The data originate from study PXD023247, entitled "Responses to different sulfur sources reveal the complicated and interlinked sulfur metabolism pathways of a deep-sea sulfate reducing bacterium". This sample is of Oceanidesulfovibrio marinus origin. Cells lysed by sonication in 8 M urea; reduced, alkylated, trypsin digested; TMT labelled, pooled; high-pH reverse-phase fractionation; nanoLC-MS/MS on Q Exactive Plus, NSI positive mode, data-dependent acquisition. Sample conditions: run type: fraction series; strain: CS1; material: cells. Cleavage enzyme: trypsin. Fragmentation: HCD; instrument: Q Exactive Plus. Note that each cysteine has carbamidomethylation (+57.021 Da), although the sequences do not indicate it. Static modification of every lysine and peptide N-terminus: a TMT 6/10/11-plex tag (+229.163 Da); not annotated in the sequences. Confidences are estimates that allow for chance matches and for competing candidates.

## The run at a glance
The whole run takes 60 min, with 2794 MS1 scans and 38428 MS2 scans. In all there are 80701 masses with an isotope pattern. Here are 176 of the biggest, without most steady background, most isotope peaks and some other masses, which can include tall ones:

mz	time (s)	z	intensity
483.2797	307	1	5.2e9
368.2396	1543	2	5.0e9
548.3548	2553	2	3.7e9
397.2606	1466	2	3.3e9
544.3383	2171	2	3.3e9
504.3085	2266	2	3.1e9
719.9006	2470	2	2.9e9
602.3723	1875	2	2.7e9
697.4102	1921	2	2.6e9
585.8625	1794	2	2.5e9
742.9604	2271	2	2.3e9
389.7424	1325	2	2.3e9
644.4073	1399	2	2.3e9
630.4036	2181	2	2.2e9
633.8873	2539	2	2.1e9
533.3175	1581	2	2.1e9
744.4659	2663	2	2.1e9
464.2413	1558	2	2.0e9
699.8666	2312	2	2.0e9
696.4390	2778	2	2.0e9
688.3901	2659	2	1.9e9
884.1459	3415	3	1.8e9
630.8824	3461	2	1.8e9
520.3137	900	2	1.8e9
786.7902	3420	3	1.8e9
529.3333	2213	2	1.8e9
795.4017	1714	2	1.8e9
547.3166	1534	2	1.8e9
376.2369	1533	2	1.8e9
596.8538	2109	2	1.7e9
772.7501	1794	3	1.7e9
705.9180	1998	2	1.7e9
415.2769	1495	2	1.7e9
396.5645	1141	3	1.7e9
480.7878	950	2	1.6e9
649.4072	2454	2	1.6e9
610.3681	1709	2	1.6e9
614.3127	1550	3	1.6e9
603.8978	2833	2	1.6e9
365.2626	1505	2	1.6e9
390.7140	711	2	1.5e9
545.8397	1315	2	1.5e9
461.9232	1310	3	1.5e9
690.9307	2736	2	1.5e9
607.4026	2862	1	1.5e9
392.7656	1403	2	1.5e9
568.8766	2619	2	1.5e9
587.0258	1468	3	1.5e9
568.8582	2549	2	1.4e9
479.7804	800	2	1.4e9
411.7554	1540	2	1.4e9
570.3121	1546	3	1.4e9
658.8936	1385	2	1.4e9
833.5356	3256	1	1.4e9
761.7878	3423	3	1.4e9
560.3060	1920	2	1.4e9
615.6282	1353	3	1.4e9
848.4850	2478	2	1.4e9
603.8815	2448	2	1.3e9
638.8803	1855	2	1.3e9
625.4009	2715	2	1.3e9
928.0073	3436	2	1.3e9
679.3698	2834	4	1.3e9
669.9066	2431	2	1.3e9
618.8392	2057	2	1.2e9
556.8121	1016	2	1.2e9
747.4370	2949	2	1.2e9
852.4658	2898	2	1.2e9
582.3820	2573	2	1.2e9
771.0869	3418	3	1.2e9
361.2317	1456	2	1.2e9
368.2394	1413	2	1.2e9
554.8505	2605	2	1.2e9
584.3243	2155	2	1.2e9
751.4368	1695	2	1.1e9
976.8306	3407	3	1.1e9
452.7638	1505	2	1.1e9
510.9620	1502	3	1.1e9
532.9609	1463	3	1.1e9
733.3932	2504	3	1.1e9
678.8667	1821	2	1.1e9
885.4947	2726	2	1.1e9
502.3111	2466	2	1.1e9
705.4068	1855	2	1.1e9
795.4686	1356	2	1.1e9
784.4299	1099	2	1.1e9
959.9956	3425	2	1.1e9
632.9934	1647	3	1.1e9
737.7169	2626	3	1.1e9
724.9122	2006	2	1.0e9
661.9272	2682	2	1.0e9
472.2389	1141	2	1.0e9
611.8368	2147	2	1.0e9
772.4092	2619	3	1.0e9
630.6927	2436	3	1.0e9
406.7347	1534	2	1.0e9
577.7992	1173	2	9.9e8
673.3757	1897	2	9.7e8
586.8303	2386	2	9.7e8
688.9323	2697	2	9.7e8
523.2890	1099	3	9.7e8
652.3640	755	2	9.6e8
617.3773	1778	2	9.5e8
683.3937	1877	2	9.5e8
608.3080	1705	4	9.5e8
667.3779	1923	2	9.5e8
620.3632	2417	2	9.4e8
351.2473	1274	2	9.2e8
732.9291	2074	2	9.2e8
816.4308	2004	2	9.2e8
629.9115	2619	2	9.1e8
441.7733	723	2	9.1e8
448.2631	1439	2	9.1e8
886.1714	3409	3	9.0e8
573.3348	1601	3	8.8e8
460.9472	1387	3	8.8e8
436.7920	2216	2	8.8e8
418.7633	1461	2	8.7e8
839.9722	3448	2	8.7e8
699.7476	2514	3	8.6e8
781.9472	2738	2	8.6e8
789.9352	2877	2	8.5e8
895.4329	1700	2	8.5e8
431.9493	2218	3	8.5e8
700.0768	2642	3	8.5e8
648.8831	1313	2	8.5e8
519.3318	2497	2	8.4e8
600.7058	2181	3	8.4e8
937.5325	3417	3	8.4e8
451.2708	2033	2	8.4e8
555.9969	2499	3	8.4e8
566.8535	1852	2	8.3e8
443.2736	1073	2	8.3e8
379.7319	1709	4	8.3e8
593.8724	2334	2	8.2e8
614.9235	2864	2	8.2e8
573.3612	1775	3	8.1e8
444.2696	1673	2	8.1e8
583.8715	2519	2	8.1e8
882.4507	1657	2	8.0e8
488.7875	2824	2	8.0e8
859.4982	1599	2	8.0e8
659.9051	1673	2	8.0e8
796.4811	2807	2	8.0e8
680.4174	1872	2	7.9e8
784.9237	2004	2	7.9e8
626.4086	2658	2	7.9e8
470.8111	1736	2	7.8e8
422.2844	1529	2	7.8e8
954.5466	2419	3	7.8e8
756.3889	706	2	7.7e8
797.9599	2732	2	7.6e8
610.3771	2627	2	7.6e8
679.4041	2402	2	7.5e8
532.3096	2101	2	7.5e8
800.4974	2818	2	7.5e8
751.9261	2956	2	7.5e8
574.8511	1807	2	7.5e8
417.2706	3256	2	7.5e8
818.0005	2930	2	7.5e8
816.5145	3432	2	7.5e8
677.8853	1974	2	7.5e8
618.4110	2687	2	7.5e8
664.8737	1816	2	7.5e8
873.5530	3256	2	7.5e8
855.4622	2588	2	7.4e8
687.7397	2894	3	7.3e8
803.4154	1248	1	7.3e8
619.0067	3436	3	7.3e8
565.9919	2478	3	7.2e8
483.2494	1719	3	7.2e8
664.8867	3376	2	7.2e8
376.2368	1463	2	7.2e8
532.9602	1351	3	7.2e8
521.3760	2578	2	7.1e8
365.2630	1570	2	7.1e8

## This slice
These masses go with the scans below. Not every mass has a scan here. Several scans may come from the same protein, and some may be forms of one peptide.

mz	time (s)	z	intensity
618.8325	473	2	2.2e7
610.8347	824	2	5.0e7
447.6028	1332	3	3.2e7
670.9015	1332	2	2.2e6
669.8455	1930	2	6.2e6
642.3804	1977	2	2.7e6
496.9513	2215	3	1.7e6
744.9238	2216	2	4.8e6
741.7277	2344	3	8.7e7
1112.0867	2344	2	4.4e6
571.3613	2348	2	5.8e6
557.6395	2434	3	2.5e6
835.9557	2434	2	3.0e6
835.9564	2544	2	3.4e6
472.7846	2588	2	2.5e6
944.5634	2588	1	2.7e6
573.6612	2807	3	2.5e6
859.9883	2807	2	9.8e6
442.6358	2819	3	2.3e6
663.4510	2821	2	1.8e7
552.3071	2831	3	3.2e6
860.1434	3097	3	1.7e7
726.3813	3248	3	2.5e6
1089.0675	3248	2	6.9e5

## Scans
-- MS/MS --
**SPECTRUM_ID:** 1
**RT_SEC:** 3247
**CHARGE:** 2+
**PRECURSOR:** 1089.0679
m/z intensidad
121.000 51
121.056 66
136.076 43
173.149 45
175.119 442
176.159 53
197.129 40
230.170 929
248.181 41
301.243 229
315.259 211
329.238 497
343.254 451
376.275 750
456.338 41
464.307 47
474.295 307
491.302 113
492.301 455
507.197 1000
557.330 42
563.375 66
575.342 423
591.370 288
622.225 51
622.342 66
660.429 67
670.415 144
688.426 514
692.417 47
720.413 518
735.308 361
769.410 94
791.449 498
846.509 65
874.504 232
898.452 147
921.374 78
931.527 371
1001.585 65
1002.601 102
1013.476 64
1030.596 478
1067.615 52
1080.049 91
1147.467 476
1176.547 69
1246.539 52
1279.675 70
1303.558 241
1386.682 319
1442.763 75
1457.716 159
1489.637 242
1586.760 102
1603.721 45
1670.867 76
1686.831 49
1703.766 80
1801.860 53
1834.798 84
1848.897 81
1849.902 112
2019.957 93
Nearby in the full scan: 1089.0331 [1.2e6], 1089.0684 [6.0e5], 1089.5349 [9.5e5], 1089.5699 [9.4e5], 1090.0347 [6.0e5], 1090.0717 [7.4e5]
Ranked matches:
1. VYVEAPIYDEFMDK	99%
Source protein: Aldehyde dehydrogenase (aldA, A0ABX6NFV9)
Annotated peaks:
230.170,tag ion
376.275,y1+
720.413,b4+
791.449,b5+
329.238,b1+
492.301,b2+
1386.682,y9+
474.295,b2-H2O+
591.370,b3+
301.243,a1+
1457.716,y10+
898.452,y5+
491.302,y2+
1849.902,y13+ isotope
1586.760,y11+
769.410,y4+
1080.049,precursor-H2O++
1848.897,y13+
1279.675,b9+
1176.547,y7+
563.375,a3+
622.342,y3+
1001.585,b7+
1013.476,y6+
1801.860,b13+
1686.831,b12+
692.417,a4+
464.307,a2+
136.076,immonium Y
Probable co-eluting peptide: IMTIWGVPEADIDGCDR, charge 2, m/z 1089.04; its peaks: y1+ 175.119, y4+ 507.197, b3+ 575.342, y5+ 622.225, b4+ 688.426, y6+ 735.308, b5+ 874.504, y8+ 921.374, b6+ 931.527, b7+ 1030.596, y10+ 1147.467, y11+ 1246.539, y12+ 1303.558, y13+ 1489.637, b13+ 1670.867, y15+ 1703.766, y16+ 1834.798

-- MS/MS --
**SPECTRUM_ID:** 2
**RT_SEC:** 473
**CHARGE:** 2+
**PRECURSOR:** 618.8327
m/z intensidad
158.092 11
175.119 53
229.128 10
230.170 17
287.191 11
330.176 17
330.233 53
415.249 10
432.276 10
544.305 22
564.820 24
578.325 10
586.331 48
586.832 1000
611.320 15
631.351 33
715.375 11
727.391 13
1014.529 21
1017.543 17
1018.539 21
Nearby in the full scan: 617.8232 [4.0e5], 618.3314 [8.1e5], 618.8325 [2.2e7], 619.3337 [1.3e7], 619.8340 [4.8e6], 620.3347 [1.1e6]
Ranked matches:
1. GQTM[Oxidation]QVTAR	90%
Source protein: DUF4189 domain-containing protein (E8L03_08530, A0ABX6NED9)
Annotated peaks:
586.832,precursor-CH4SO++
175.119,y1+
230.170,tag ion
330.176,y3-NH3+
727.391,b5-CH4SO+
287.191,b1+
158.092,y1-NH3+
415.249,b2+
229.128,y2-NH3+

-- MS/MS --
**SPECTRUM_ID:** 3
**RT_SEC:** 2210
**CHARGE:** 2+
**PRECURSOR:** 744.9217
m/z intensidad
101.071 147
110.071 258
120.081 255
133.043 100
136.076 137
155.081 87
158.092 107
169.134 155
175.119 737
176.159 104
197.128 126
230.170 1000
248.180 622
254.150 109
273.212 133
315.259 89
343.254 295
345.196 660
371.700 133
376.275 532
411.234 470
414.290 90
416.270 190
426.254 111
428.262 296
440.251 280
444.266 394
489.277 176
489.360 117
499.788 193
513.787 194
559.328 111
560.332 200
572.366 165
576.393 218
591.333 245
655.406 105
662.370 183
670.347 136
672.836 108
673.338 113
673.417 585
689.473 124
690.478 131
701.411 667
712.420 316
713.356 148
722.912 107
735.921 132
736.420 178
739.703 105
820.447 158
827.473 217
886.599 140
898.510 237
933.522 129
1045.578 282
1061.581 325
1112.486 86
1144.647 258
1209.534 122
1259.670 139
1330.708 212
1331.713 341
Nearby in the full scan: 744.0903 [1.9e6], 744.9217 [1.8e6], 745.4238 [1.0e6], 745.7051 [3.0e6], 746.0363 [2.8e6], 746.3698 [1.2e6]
Ranked matches:
1. DVFAGTLQPGVR	99%
Source protein: PLP-dependent aminotransferase family protein (DQK91_17425, A0A6P1ZC54)
Annotated peaks:
230.170,tag ion
175.119,y1+
345.196,b1+
411.234,y4-NH3+
444.266,b2+
1061.581,b8+
428.262,y4+
1045.578,y10+
440.251,internal TLQP
1144.647,y11+
120.081,immonium F
591.333,b3+
898.510,y9+
827.473,y8+
416.270,a2+
662.370,b4+
736.420,precursor-H2O++ isotope
820.447,b6+
101.071,immonium Q
735.921,precursor-H2O++
933.522,b7+
426.254,b2-H2O+
254.150,internal PGV
158.092,y1-NH3+

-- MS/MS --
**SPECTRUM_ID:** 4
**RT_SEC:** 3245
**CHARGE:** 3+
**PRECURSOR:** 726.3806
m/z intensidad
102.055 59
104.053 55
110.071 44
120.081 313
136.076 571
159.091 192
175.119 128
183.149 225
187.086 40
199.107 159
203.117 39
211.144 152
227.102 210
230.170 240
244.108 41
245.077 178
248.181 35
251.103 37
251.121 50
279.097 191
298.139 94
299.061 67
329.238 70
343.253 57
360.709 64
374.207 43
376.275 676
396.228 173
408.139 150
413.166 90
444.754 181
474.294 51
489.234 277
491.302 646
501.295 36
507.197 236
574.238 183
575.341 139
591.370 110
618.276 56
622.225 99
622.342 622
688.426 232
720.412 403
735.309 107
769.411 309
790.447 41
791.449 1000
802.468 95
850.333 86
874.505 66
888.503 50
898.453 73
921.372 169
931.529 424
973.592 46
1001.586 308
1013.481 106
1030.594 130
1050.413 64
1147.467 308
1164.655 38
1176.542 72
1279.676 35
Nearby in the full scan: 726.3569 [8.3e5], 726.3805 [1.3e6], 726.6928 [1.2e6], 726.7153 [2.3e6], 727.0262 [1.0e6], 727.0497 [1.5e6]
Same neutral mass as scan 1, at another charge and at about the same time. Recurring here: that scan's b9+, y1+, y2+, y3+, y4+, y5+, y6+ and y7+.
Ranked matches:
1. VYVEAPIYDEFMDK	99%
Source protein: Aldehyde dehydrogenase (aldA, A0ABX6NFV9)
Annotated peaks:
791.449,b5+
376.275,y1+
491.302,y2+
622.342,y3+
136.076,immonium Y
720.412,b4+
120.081,immonium F
769.411,y4+
1001.586,b7+
489.234,internal PIYD
230.170,tag ion
183.149,internal PI-CO
279.097,internal YD
245.077,internal DE
211.144,internal PI
408.139,internal YDE
591.370,b3+
1013.481,y6+
298.139,internal EAP
898.453,y5+
1176.542,y7+
329.238,b1+
102.055,immonium E
618.276,internal PIYDE
104.053,immonium M
474.294,b2-H2O+
888.503,b6+
973.592,a7+
374.207,internal PIY
1164.655,b8+
251.103,internal YD-CO
1279.676,b9+
Probable co-eluting peptide: IMTIWGVPEADIDGCDR, charge 3, m/z 726.36; its peaks: y1+ 175.119, y4+ 507.197, b3+ 575.341, y5+ 622.225, b4+ 688.426, y6+ 735.309, y7+ 850.333, b5+ 874.505, y8+ 921.372, b6+ 931.529, b7+ 1030.594, y9+ 1050.413, y10+ 1147.467

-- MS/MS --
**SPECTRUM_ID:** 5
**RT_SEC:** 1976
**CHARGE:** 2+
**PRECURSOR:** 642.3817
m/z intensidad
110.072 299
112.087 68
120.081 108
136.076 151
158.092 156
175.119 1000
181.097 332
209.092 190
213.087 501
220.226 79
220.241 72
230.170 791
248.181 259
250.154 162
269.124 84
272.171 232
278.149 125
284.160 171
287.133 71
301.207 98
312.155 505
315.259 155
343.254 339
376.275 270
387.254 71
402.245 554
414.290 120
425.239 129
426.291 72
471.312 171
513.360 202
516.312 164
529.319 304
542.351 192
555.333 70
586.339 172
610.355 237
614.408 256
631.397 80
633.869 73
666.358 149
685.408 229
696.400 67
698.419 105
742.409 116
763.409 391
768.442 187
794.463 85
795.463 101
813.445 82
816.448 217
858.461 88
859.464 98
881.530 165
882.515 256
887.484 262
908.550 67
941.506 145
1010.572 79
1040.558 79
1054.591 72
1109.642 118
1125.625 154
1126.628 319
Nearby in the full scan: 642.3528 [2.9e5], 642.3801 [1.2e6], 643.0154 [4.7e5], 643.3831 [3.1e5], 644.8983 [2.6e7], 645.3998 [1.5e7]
Ranked matches:
1. LQAPELVER	99%
Source protein: SAM-dependent methyltransferase (DQK91_11540, A0A6P1ZI15)
Annotated peaks:
175.119,y1+
230.170,tag ion
343.254,b1+
542.351,b3+
768.442,b5+
471.312,b2+
881.530,b6+
516.312,y4+
158.092,y1-NH3+
315.259,a1+
941.506,y8+
1109.642,b8+
742.409,y6+
813.445,y7+
633.869,precursor-NH3++
287.133,y2-NH3+
112.087,immonium R-NH3

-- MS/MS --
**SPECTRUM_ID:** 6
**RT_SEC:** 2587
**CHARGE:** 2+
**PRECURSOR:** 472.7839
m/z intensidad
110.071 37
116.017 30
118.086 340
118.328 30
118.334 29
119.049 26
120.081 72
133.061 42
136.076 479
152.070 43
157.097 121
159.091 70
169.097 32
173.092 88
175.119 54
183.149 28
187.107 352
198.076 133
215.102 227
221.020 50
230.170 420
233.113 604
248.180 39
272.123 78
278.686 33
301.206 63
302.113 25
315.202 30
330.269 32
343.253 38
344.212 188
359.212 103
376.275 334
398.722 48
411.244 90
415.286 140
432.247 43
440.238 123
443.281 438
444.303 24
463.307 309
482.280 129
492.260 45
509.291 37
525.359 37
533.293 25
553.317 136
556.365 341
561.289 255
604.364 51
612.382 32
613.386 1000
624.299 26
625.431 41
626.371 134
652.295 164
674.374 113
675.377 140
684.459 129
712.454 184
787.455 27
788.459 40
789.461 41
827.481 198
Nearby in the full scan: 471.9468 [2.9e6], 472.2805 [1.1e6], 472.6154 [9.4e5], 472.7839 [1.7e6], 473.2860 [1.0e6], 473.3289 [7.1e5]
Ranked matches:
1. NVLGVDV	85%
Source protein: Rubrerythrin family protein (DQK91_18445, A0A6P1ZBK7)
Annotated peaks:
613.386,b4+
233.113,y2+
443.281,b2+
230.170,tag ion
556.365,b3+
118.086,y1+
215.102,y2-H2O+
827.481,b6+
344.212,b1+
712.454,b5+
415.286,a2+
684.459,a5+
157.097,internal GV
272.123,internal GVD
Probable co-eluting peptide: AMELLYSK, charge 3, m/z 471.61; its peaks: y1+ 376.275, b2+ 432.247, y2+ 463.307, b3+ 561.289, y3+ 626.371, b4+ 674.374, b5+ 787.455

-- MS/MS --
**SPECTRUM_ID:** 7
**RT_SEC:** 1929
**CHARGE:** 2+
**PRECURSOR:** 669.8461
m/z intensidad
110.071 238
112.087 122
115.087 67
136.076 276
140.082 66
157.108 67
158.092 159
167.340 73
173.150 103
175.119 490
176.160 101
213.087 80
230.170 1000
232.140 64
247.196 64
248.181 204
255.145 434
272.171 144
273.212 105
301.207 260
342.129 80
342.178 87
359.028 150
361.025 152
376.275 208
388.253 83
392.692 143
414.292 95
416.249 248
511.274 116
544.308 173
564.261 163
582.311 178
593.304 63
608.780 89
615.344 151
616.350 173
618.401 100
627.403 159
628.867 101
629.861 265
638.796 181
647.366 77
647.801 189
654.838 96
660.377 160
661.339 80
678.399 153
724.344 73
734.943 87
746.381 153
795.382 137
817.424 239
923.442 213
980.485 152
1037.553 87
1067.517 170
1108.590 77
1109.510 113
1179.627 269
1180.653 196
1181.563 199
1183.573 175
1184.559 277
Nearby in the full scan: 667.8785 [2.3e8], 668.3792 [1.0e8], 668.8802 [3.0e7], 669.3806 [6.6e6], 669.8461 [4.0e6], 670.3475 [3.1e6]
Ranked matches:
1. WQAMAYSPR	99%
Source protein: DUF4189 domain-containing protein (E8L03_08530, A0ABX6NED9)
Annotated peaks:
230.170,tag ion
175.119,y1+
255.145,y2-NH3+
136.076,immonium Y
416.249,b1+
817.424,b5+
923.442,y8+
544.308,b2+
1067.517,b7+
158.092,y1-NH3+
746.381,b4+
980.485,b6+
615.344,b3+
272.171,y2+
795.382,y7+
112.087,immonium R-NH3
342.178,y3-NH3+
388.253,a1+
724.344,y6+
157.108,y1-H2O+
593.304,y5+

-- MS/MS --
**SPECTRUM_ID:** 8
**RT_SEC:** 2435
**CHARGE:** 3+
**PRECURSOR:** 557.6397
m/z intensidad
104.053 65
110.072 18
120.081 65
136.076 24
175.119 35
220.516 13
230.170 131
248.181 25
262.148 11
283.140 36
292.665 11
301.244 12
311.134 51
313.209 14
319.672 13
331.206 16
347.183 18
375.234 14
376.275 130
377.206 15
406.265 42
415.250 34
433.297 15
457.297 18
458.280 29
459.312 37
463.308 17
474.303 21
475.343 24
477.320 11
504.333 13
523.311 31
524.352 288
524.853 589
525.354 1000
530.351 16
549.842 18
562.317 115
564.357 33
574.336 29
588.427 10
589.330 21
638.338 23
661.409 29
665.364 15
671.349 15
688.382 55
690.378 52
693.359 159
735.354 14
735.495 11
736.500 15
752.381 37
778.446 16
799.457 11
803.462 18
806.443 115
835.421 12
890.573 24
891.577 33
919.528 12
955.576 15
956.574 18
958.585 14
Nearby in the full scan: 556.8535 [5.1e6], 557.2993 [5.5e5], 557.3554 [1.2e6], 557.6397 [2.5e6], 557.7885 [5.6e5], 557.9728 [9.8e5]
Ranked matches:
1. GQFMLINDM[Oxidation]K	99%
Source protein: Rubrerythrin (DQK91_21470, A0A6P1ZEA9)
Annotated peaks:
693.359,b4+
230.170,tag ion
376.275,y1+
806.443,b5+
562.317,b3+
104.053,immonium M
120.081,immonium F
688.382,y4-CH4SO+
752.381,y4+
459.312,y2-CH4SO+
415.250,b2+
523.311,y2+
574.336,y3-CH4SO+
638.338,y3+
778.446,a5+
665.364,a4+
735.354,y4-NH3+
319.672,y3++
919.528,b6+

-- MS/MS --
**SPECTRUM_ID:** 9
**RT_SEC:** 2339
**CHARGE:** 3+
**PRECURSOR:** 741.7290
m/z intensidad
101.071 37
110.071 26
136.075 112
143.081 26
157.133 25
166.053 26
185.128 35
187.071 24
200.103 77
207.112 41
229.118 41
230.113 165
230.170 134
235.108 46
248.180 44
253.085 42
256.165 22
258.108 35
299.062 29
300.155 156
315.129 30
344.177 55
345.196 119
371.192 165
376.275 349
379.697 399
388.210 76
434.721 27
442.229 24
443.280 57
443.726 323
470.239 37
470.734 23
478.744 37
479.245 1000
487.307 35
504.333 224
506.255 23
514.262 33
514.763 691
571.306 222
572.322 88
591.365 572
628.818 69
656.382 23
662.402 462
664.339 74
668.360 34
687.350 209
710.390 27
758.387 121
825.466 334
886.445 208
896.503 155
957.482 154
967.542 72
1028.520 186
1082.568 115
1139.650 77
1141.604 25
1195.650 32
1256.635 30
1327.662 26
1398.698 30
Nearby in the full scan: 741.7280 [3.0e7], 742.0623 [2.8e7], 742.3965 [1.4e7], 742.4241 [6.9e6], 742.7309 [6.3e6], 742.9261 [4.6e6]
Ranked matches:
1. GGVEDAQAALDAAYASQK	99%
Source protein: Aldehyde dehydrogenase (aldA, A0ABX6NFV9)
Annotated peaks:
591.365,y3+
662.402,y4+
376.275,y1+
825.466,y5+
504.333,y2+
687.350,b5+
886.445,b7+
1028.520,b9+
371.192,internal AALD
300.155,internal ALD
896.503,y6+
957.482,b8+
230.170,tag ion
758.387,b6+
1082.568,y8+
136.075,immonium Y
572.322,b4+
200.103,internal AQ
967.542,y7+
443.280,b3+
235.108,internal AY
229.118,internal VE
207.112,internal AY-CO
101.071,immonium Q
258.108,internal DAA
487.307,y2-NH3+
185.128,internal AL
1195.650,y9+
315.129,internal DAQ
1256.635,b11+
1398.698,b13+
1327.662,b12+
143.081,internal AA
1141.604,b10+
157.133,internal AL-CO
187.071,internal DA
256.165,internal AAL

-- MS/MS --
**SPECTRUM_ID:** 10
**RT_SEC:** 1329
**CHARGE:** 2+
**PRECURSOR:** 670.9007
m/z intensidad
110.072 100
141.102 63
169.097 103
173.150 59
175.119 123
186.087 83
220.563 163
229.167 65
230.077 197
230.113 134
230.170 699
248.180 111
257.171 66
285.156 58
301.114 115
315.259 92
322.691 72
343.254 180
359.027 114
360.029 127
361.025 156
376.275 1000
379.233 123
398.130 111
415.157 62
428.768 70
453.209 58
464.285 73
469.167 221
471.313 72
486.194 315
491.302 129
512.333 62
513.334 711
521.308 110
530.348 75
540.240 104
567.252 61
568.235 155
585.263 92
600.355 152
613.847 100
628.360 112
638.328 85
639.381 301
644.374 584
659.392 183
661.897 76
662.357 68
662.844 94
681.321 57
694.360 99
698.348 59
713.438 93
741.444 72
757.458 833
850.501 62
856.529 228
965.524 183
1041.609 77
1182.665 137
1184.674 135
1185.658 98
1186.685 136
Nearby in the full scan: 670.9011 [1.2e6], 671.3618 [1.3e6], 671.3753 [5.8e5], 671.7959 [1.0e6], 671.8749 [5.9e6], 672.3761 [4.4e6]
Ranked matches:
1. LQELHDK	99%
Source protein: Rubrerythrin (DQK91_21470, A0A6P1ZEA9)
Annotated peaks:
376.275,y1+
230.170,tag ion
965.524,b6+
343.254,b1+
600.355,b3+
491.302,y2+
628.360,y3+
110.072,immonium H
713.438,b4+
315.259,a1+
661.897,precursor-H2O++
471.313,b2+
741.444,y4+
850.501,b5+

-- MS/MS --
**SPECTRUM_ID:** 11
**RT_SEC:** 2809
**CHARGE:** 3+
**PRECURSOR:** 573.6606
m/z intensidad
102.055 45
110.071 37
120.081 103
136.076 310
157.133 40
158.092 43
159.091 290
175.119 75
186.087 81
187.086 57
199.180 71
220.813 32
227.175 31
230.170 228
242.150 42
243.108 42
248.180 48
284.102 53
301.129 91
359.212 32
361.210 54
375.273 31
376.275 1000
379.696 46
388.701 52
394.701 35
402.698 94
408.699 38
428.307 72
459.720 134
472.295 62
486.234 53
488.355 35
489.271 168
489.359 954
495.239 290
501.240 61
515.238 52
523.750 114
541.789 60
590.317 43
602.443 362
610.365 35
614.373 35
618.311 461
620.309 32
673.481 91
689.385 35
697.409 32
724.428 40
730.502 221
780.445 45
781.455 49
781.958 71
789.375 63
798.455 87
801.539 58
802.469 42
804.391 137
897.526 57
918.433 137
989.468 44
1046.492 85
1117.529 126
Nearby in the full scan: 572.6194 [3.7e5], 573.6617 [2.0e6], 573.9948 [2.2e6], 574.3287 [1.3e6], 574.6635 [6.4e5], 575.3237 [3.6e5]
Ranked matches:
1. MQEWNAGALLK	99%
Source protein: SAM-dependent methyltransferase (DQK91_11540, A0A6P1ZI15)
Annotated peaks:
376.275,y1+
489.359,y2+
618.311,b3+
602.443,y3+
159.091,immonium W
230.170,tag ion
730.502,y5+
489.271,b2+
918.433,b5+
804.391,b4+
1117.529,b8+
673.481,y4+
301.129,internal WN
1046.492,b7+
186.087,internal NA
199.180,internal LL-CO
801.539,y6+
361.210,b1+
102.055,immonium E
989.468,b6+
158.092,internal NA-CO
590.317,a3+
243.108,internal NAG
242.150,internal GAL
227.175,internal LL

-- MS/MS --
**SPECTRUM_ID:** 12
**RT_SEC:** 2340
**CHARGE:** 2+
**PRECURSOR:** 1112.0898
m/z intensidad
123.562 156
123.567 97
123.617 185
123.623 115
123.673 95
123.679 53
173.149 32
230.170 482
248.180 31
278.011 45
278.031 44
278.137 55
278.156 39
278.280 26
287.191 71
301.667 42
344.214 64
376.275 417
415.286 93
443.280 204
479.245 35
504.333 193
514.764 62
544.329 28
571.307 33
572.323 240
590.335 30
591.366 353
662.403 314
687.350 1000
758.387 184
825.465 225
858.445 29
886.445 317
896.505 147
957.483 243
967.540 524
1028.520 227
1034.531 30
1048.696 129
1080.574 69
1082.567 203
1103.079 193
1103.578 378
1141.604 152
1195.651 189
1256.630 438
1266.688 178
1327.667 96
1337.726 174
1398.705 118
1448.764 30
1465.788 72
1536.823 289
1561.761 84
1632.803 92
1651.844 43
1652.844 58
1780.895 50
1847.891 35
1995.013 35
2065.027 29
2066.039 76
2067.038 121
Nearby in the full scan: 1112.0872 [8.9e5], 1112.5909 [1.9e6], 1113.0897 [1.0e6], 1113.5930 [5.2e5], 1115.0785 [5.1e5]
The same neutral mass as scan 9, in a different charge state and at about the same time. Recurring here: that scan's y2+, y3+, y4+, y5+, y6+, y7+, y8+ and y9+.
Ranked matches:
1. GGVEDAQAALDAAYASQK	99%
Source protein: Aldehyde dehydrogenase (aldA, A0ABX6NFV9)
Annotated peaks:
687.350,b5+
967.540,y7+
230.170,tag ion
1256.630,b11+
376.275,y1+
1103.578,precursor-NH3++
591.366,y3+
886.445,b7+
662.403,y4+
1536.823,y13+
957.483,b8+
572.323,b4+
1028.520,b9+
825.465,y5+
443.280,b3+
1082.567,y8+
1103.079,precursor-H2O++
504.333,y2+
1195.651,y9+
758.387,b6+
1266.688,y10+
1337.726,y11+
1141.604,b10+
896.505,y6+
1398.705,b13+
1327.667,b12+
415.286,a3+
1632.803,b15+
1561.761,b14+
1465.788,y12+
287.191,b1+
344.214,b2+
1652.844,y14+ isotope
1780.895,y15+
1651.844,y14+
1847.891,b17+
1448.764,y12-NH3+
858.445,a7+
544.329,a4+

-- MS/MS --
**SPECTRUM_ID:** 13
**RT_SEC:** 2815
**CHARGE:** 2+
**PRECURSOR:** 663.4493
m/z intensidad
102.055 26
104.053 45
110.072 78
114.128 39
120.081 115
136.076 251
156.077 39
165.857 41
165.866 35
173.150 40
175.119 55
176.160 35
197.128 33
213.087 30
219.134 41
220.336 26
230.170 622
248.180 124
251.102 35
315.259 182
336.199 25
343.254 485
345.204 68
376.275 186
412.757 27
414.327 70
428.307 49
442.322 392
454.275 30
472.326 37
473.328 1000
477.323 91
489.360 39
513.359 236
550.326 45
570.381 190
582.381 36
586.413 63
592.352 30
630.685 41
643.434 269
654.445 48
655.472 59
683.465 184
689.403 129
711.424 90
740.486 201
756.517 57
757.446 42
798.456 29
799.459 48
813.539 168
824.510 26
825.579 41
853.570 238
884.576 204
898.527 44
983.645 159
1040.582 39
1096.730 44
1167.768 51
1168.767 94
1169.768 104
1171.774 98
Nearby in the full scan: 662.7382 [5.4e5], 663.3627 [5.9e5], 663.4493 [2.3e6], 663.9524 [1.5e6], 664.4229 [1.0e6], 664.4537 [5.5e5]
Ranked matches:
1. LVAGIGLPK	99%
Source protein: Aldehyde dehydrogenase (aldA, A0ABX6NFV9)
Annotated peaks:
473.328,y2+
230.170,tag ion
343.254,b1+
442.322,b2+
643.434,y4+
853.570,b7+
513.359,b3+
884.576,y7+
740.486,b6+
570.381,b4+
376.275,y1+
683.465,b5+
315.259,a1+
813.539,y6+
983.645,y8+
414.327,a2+
586.413,y3+
655.472,a5+
756.517,y5+
654.445,precursor-H2O++
825.579,a7+

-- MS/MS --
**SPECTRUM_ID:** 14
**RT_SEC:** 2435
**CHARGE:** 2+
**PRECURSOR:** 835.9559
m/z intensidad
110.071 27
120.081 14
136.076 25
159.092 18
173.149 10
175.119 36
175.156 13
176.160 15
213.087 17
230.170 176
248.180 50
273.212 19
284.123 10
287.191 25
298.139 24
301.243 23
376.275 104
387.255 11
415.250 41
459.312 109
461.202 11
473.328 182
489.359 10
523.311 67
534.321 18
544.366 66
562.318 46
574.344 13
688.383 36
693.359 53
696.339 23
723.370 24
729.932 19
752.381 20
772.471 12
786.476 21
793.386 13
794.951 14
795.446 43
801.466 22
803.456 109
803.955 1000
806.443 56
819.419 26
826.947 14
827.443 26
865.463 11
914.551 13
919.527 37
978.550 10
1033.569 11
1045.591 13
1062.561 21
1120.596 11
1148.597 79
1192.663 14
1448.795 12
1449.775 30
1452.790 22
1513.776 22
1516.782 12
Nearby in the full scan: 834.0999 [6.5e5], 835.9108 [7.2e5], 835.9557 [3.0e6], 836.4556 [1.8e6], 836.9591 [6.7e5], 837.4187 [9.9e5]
Same neutral mass as scan 8, in a different charge state and at about the same time. Shared peaks include that scan's b2+, b3+, b4+, b5+, b6+, y1+, y2+ and y4+.
Ranked matches:
1. GQFMLINDM[Oxidation]K	99%
Source protein: Rubrerythrin (DQK91_21470, A0A6P1ZEA9)
Annotated peaks:
803.955,precursor-CH4SO++
230.170,tag ion
459.312,y2-CH4SO+
376.275,y1+
1148.597,b8+
523.311,y2+
806.443,b5+
693.359,b4+
562.318,b3+
415.250,b2+
919.527,b6+
688.383,y4-CH4SO+
827.443,precursor-NH3++
287.191,b1+
801.466,y5-CH4SO+
752.381,y4+
534.321,a3+
826.947,precursor-H2O++
1192.663,y8-CH4SO+
120.081,immonium F
914.551,y6-CH4SO+
1045.591,y7-CH4SO+
574.344,y3-CH4SO+
1033.569,b7+
387.255,a2+
865.463,y5+
1120.596,a8+
978.550,y6+

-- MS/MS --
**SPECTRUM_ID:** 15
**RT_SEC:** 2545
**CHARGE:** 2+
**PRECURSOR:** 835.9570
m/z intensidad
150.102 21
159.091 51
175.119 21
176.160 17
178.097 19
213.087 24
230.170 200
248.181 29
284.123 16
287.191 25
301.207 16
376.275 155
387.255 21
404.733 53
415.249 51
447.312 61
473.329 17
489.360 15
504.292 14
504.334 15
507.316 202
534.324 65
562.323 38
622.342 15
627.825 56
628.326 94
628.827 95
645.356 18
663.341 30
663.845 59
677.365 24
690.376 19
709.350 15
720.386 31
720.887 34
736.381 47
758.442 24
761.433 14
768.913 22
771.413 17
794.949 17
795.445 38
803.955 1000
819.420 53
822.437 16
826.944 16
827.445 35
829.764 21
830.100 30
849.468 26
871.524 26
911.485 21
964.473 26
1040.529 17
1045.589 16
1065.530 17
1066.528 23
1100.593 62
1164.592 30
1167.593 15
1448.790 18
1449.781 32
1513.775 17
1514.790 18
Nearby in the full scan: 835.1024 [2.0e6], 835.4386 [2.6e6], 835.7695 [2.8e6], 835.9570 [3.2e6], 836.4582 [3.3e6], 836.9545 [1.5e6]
Same neutral mass as scan 8, at another charge, but 2 min later. A modification may sit on another residue here, which would move the fragments between the two sites. Recurring here: scan 8's b2+, b3+ and y1+.
Ranked matches:
1. GQFM[Oxidation]LINDMK	99%
Source protein: Rubrerythrin (DQK91_21470, A0A6P1ZEA9)
Annotated peaks:
803.955,precursor-CH4SO++
507.316,y2+
230.170,tag ion
376.275,y1+
628.827,y8++
534.324,a3+
1100.593,b8-CH4SO+
415.249,b2+
736.381,y4+
562.323,b3+
827.445,precursor-NH3++
1164.592,b8+
849.468,y5+
871.524,b6-CH4SO+
287.191,b1+
758.442,b5-CH4SO+
387.255,a2+
645.356,b4-CH4SO+
826.944,precursor-H2O++
1045.589,y7-CH4SO+
822.437,b5+
709.350,b4+
622.342,y3+

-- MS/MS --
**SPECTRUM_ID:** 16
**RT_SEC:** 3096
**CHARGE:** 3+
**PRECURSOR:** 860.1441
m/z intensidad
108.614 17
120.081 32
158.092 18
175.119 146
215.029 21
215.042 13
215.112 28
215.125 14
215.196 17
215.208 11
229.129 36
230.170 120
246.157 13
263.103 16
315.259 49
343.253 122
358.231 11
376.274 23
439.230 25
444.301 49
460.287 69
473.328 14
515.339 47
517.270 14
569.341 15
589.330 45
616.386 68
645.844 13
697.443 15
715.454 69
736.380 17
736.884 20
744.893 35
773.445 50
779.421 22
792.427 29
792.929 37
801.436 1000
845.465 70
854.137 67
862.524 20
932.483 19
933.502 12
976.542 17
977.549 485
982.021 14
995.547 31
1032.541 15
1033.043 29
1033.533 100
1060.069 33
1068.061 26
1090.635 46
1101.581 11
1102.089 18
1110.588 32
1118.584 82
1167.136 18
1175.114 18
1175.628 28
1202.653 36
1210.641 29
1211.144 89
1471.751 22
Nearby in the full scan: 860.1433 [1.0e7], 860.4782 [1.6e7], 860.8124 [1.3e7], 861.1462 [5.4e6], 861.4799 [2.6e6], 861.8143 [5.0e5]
Ranked matches:
1. LTATVFDLPTTRPFAEETIAR	99%
Source protein: SAM-dependent methyltransferase (DQK91_11540, A0A6P1ZI15)
Annotated peaks:
801.436,y14++
977.549,b7+
175.119,y1+
343.253,b1+
230.170,tag ion
1033.533,y9+
1118.584,y20++
715.454,b5+
460.287,y4+
616.386,b4+
854.137,precursor-H2O+++
773.445,b12++
444.301,b2+
315.259,a1+
515.339,b3+
1090.635,b8+
589.330,y5+
792.929,y14-NH3++
229.129,y2-NH3+
1202.653,b20++
744.893,y13++
1060.069,b17++
120.081,immonium F
1110.588,b18++
995.547,b16++
792.427,y14-H2O++
1033.043,y18++ isotope
1068.061,y19++
1471.751,y13-NH3+
862.524,b6+
736.884,y13-NH3++ isotope
932.483,y16++
1102.089,b18-H2O++ isotope
158.092,y1-NH3+
1167.136,b19++
736.380,y13-NH3++
263.103,internal FD
697.443,b5-H2O+
1032.541,y18++
982.021,y17++
517.270,y9++
246.157,y2+
645.844,y11++
1101.581,b18-H2O++

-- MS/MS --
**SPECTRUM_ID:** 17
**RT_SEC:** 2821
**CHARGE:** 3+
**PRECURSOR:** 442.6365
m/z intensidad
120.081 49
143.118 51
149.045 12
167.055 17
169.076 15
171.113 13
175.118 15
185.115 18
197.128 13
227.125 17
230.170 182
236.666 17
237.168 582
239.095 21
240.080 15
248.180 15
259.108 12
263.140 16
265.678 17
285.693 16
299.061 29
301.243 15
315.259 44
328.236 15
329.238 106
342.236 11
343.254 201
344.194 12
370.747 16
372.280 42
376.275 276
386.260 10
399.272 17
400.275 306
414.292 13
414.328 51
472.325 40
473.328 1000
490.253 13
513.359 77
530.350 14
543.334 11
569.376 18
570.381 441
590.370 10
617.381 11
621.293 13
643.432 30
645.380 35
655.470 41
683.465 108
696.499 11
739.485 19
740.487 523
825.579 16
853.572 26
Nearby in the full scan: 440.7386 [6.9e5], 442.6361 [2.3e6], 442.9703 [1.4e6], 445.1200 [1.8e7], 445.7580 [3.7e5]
The same neutral mass as scan 13, at another charge and at about the same time. Shared peaks include scan 13's b3+, b4+, b5+, b6+, b7+, y1+, y2+ and y4+.
Ranked matches:
1. LVAGIGLPK	99%
Source protein: Aldehyde dehydrogenase (aldA, A0ABX6NFV9)
Annotated peaks:
473.328,y2+
237.168,y2++
740.487,b6+
570.381,b4+
376.275,y1+
343.254,b1+
230.170,tag ion
683.465,b5+
513.359,b3+
143.118,internal VA-CO
414.328,a2+
315.259,a1+
655.470,a5+
643.432,y4+
853.572,b7+
739.485,y5-NH3+
825.579,a7+
171.113,internal VA

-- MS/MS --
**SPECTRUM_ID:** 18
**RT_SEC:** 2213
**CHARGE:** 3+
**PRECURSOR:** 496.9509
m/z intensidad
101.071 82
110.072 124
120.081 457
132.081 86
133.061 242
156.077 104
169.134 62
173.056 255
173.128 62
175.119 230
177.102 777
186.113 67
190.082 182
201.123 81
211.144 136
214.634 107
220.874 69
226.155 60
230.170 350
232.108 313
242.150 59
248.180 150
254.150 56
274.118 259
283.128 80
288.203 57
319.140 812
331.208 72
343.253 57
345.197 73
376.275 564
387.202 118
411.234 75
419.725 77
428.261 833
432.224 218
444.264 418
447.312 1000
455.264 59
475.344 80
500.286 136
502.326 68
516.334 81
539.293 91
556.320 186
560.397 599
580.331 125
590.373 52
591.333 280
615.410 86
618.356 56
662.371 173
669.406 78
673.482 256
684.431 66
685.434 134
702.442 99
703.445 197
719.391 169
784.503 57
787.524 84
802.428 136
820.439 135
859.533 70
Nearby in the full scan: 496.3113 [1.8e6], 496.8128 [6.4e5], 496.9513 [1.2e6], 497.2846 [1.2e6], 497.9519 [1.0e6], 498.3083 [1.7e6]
Same neutral mass as scan 3, at another charge and at about the same time. Recurring here: that scan's b1+, b2+, b3+, b4+, b6+, y1+ and y4+.
Ranked matches:
1. DVFAGTLQPGVR	99%
Source protein: PLP-dependent aminotransferase family protein (DQK91_17425, A0A6P1ZC54)
Annotated peaks:
428.261,y4+
120.081,immonium F
444.264,b2+
230.170,tag ion
591.333,b3+
175.119,y1+
556.320,y5+
662.371,b4+
719.391,b5+
802.428,b6-H2O+
820.439,b6+
214.634,y4++
539.293,y5-NH3+
101.071,immonium Q
669.406,y6+
411.234,y4-NH3+
345.197,b1+
331.208,y3+
254.150,internal PGV

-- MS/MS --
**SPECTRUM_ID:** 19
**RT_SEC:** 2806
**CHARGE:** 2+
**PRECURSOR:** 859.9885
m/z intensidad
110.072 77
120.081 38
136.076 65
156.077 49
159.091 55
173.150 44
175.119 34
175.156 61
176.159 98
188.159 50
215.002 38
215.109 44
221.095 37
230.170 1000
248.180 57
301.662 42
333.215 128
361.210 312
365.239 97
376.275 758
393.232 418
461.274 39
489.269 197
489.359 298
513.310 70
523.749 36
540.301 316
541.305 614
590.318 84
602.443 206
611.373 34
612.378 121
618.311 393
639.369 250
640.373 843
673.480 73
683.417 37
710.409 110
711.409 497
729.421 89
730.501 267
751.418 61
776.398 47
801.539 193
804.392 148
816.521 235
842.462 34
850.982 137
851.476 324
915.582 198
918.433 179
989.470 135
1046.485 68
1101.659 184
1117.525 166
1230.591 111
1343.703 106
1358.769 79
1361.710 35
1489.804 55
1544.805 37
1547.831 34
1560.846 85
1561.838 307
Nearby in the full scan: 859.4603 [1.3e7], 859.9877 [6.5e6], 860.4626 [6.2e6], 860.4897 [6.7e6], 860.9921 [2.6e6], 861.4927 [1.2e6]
The same neutral mass as scan 11, at another charge and at about the same time. Shared peaks include scan 11's b7+, b8+, y1+, y2+, y3+, y4+, y5+ and y6+.
Ranked matches:
1. MQEWNAGALLK	99%
Source protein: SAM-dependent methyltransferase (DQK91_11540, A0A6P1ZI15)
Annotated peaks:
230.170,tag ion
376.275,y1+
618.311,b3+
851.476,precursor-NH3++
361.210,b1+
489.359,y2+
730.501,y5+
602.443,y3+
915.582,y7+
489.269,b2+
801.539,y6+
1101.659,y8+
918.433,b5+
1117.525,b8+
804.392,b4+
850.982,precursor-H2O++
989.470,b6+
333.215,a1+
1343.703,b10+
590.318,a3+
1358.769,y10+
673.480,y4+
1046.485,b7+
159.091,immonium W
776.398,a4+
461.274,a2+

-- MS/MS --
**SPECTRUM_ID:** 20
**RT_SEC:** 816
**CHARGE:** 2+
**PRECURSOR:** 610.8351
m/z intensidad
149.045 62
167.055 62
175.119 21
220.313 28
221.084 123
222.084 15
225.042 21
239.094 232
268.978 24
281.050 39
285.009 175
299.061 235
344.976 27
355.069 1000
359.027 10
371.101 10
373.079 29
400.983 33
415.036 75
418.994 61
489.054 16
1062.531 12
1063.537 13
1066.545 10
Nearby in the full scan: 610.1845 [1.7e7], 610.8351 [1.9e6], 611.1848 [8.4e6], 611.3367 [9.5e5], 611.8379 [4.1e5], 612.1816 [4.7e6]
Ranked matches:
1. GQTMQVTAR	60%
Source protein: DUF4189 domain-containing protein (E8L03_08530, A0ABX6NED9), if the peptide is right
Annotated peaks:
175.119,y1+

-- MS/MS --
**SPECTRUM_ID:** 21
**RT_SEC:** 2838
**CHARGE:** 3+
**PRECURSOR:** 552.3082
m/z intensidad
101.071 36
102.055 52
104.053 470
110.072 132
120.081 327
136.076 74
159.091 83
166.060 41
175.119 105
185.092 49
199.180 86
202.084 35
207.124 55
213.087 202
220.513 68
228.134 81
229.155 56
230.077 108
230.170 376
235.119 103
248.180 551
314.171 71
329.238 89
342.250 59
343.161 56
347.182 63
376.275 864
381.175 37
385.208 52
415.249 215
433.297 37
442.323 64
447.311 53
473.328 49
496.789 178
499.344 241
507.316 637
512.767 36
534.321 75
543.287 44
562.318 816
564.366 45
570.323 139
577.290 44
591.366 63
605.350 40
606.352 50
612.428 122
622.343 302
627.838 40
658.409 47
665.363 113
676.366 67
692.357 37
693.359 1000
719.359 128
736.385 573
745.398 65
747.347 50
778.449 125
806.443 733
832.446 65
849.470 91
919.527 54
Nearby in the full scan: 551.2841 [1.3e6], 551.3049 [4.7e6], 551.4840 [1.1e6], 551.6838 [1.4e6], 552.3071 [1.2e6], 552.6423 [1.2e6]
Compared with scan 14, the neutral mass is about 15.99 Da lighter. Shared peaks include that scan's b2+, b3+, b4+, b5+, b6+ and y1+. Moved by the same mass: scan 14's y2+ to 507.316, y4+ to 736.385, y5+ to 849.470.
Ranked matches:
1. GQFMLINDMK	99%
Source protein: Rubrerythrin (DQK91_21470, A0A6P1ZEA9)
Annotated peaks:
693.359,b4+
376.275,y1+
562.318,b3+
806.443,b5+
507.316,y2+
736.385,y4+
104.053,immonium M
230.170,tag ion
120.081,immonium F
622.343,y3+
415.249,b2+
719.359,y4-NH3+
778.449,a5+
665.363,a4+
230.077,internal ND
849.470,y5+
228.134,internal IN
534.321,a3+
832.446,y5-NH3+
343.161,internal IND
919.527,b6+
101.071,immonium Q
202.084,internal ND-CO

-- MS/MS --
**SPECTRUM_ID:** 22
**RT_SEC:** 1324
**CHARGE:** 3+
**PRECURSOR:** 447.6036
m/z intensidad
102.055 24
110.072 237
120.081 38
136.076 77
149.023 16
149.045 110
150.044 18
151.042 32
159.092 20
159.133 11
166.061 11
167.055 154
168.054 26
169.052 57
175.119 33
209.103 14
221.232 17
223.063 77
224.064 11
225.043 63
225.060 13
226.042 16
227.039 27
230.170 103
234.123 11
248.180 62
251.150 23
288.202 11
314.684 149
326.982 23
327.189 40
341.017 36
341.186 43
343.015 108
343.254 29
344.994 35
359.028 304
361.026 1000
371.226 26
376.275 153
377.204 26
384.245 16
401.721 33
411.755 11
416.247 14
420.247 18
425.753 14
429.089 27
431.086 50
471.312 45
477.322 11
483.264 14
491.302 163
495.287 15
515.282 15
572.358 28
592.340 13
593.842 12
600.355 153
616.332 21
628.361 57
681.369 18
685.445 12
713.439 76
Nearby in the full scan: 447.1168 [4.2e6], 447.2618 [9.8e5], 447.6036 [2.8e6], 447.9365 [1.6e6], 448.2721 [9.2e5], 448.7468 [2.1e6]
Same neutral mass as scan 10, in a different charge state and at about the same time. The peaks in common include that scan's b1+, b2+, b3+, b4+, y1+, y2+ and y3+.
Ranked matches:
1. LQELHDK	99%
Source protein: Rubrerythrin (DQK91_21470, A0A6P1ZEA9)
Annotated peaks:
110.072,immonium H
491.302,y2+
376.275,y1+
600.355,b3+
314.684,y3++
230.170,tag ion
713.439,b4+
628.361,y3+
471.312,b2+
343.254,b1+
572.358,a3+
371.226,y4++
102.055,immonium E
483.264,b6++
425.753,b5++
685.445,a4+

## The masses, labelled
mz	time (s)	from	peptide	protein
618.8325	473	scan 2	GQTM[Oxidation]QVTAR	DUF4189 domain-containing protein (A0ABX6NED9)
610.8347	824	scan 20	GQTMQVTAR (uncertain)	DUF4189 domain-containing protein (A0ABX6NED9), if the peptide is right
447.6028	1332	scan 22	LQELHDK	Rubrerythrin (A0A6P1ZEA9)
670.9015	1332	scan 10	LQELHDK	Rubrerythrin (A0A6P1ZEA9)
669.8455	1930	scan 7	WQAMAYSPR	DUF4189 domain-containing protein (A0ABX6NED9)
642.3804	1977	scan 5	LQAPELVER	SAM-dependent methyltransferase (A0A6P1ZI15)
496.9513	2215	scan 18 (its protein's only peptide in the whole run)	DVFAGTLQPGVR	PLP-dependent aminotransferase family protein (A0A6P1ZC54) (rests on one peptide)
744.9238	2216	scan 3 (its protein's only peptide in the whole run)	DVFAGTLQPGVR	PLP-dependent aminotransferase family protein (A0A6P1ZC54) (rests on one peptide)
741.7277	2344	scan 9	GGVEDAQAALDAAYASQK	aldA
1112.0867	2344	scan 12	GGVEDAQAALDAAYASQK	aldA
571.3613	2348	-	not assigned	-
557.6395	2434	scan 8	GQFMLINDM[Oxidation]K	Rubrerythrin (A0A6P1ZEA9)
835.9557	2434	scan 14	GQFMLINDM[Oxidation]K	Rubrerythrin (A0A6P1ZEA9)
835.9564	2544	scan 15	GQFM[Oxidation]LINDMK	Rubrerythrin (A0A6P1ZEA9)
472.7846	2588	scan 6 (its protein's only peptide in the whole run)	NVLGVDV	Rubrerythrin family protein (A0A6P1ZBK7) (rests on one peptide)
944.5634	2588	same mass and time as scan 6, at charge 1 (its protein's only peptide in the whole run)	NVLGVDV	Rubrerythrin family protein (A0A6P1ZBK7) (rests on one peptide)
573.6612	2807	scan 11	MQEWNAGALLK	SAM-dependent methyltransferase (A0A6P1ZI15)
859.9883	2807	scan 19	MQEWNAGALLK	SAM-dependent methyltransferase (A0A6P1ZI15)
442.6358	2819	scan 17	LVAGIGLPK	aldA
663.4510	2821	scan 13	LVAGIGLPK	aldA
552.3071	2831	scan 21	GQFMLINDMK	Rubrerythrin (A0A6P1ZEA9)
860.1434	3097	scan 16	LTATVFDLPTTRPFAEETIAR	SAM-dependent methyltransferase (A0A6P1ZI15)
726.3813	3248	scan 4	VYVEAPIYDEFMDK	aldA
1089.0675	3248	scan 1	VYVEAPIYDEFMDK	aldA

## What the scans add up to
- Scans 1, 4, 9, 12, 13 and 17: 3 peptides of Aldehyde dehydrogenase (aldA, A0ABX6NFV9). These scans cover residues 38-55, 188-196 and 288-301 of its 478 residues.
- Scans 2 and 7: 2 peptides of DUF4189 domain-containing protein (E8L03_08530, A0ABX6NED9). These scans cover residues 83-91 and 133-141 of its 227 residues. Scan 20 may belong here too.
- Scans 5, 11, 16 and 19: 3 peptides of SAM-dependent methyltransferase (DQK91_11540, A0A6P1ZI15). These scans cover residues 1-11, 144-152 and 182-202 of its 330 residues.
- Scans 8, 10, 14, 15, 21 and 22: 2 peptides of Rubrerythrin (DQK91_21470, A0A6P1ZEA9). These scans cover residues 53-59 and 143-152 of its 171 residues.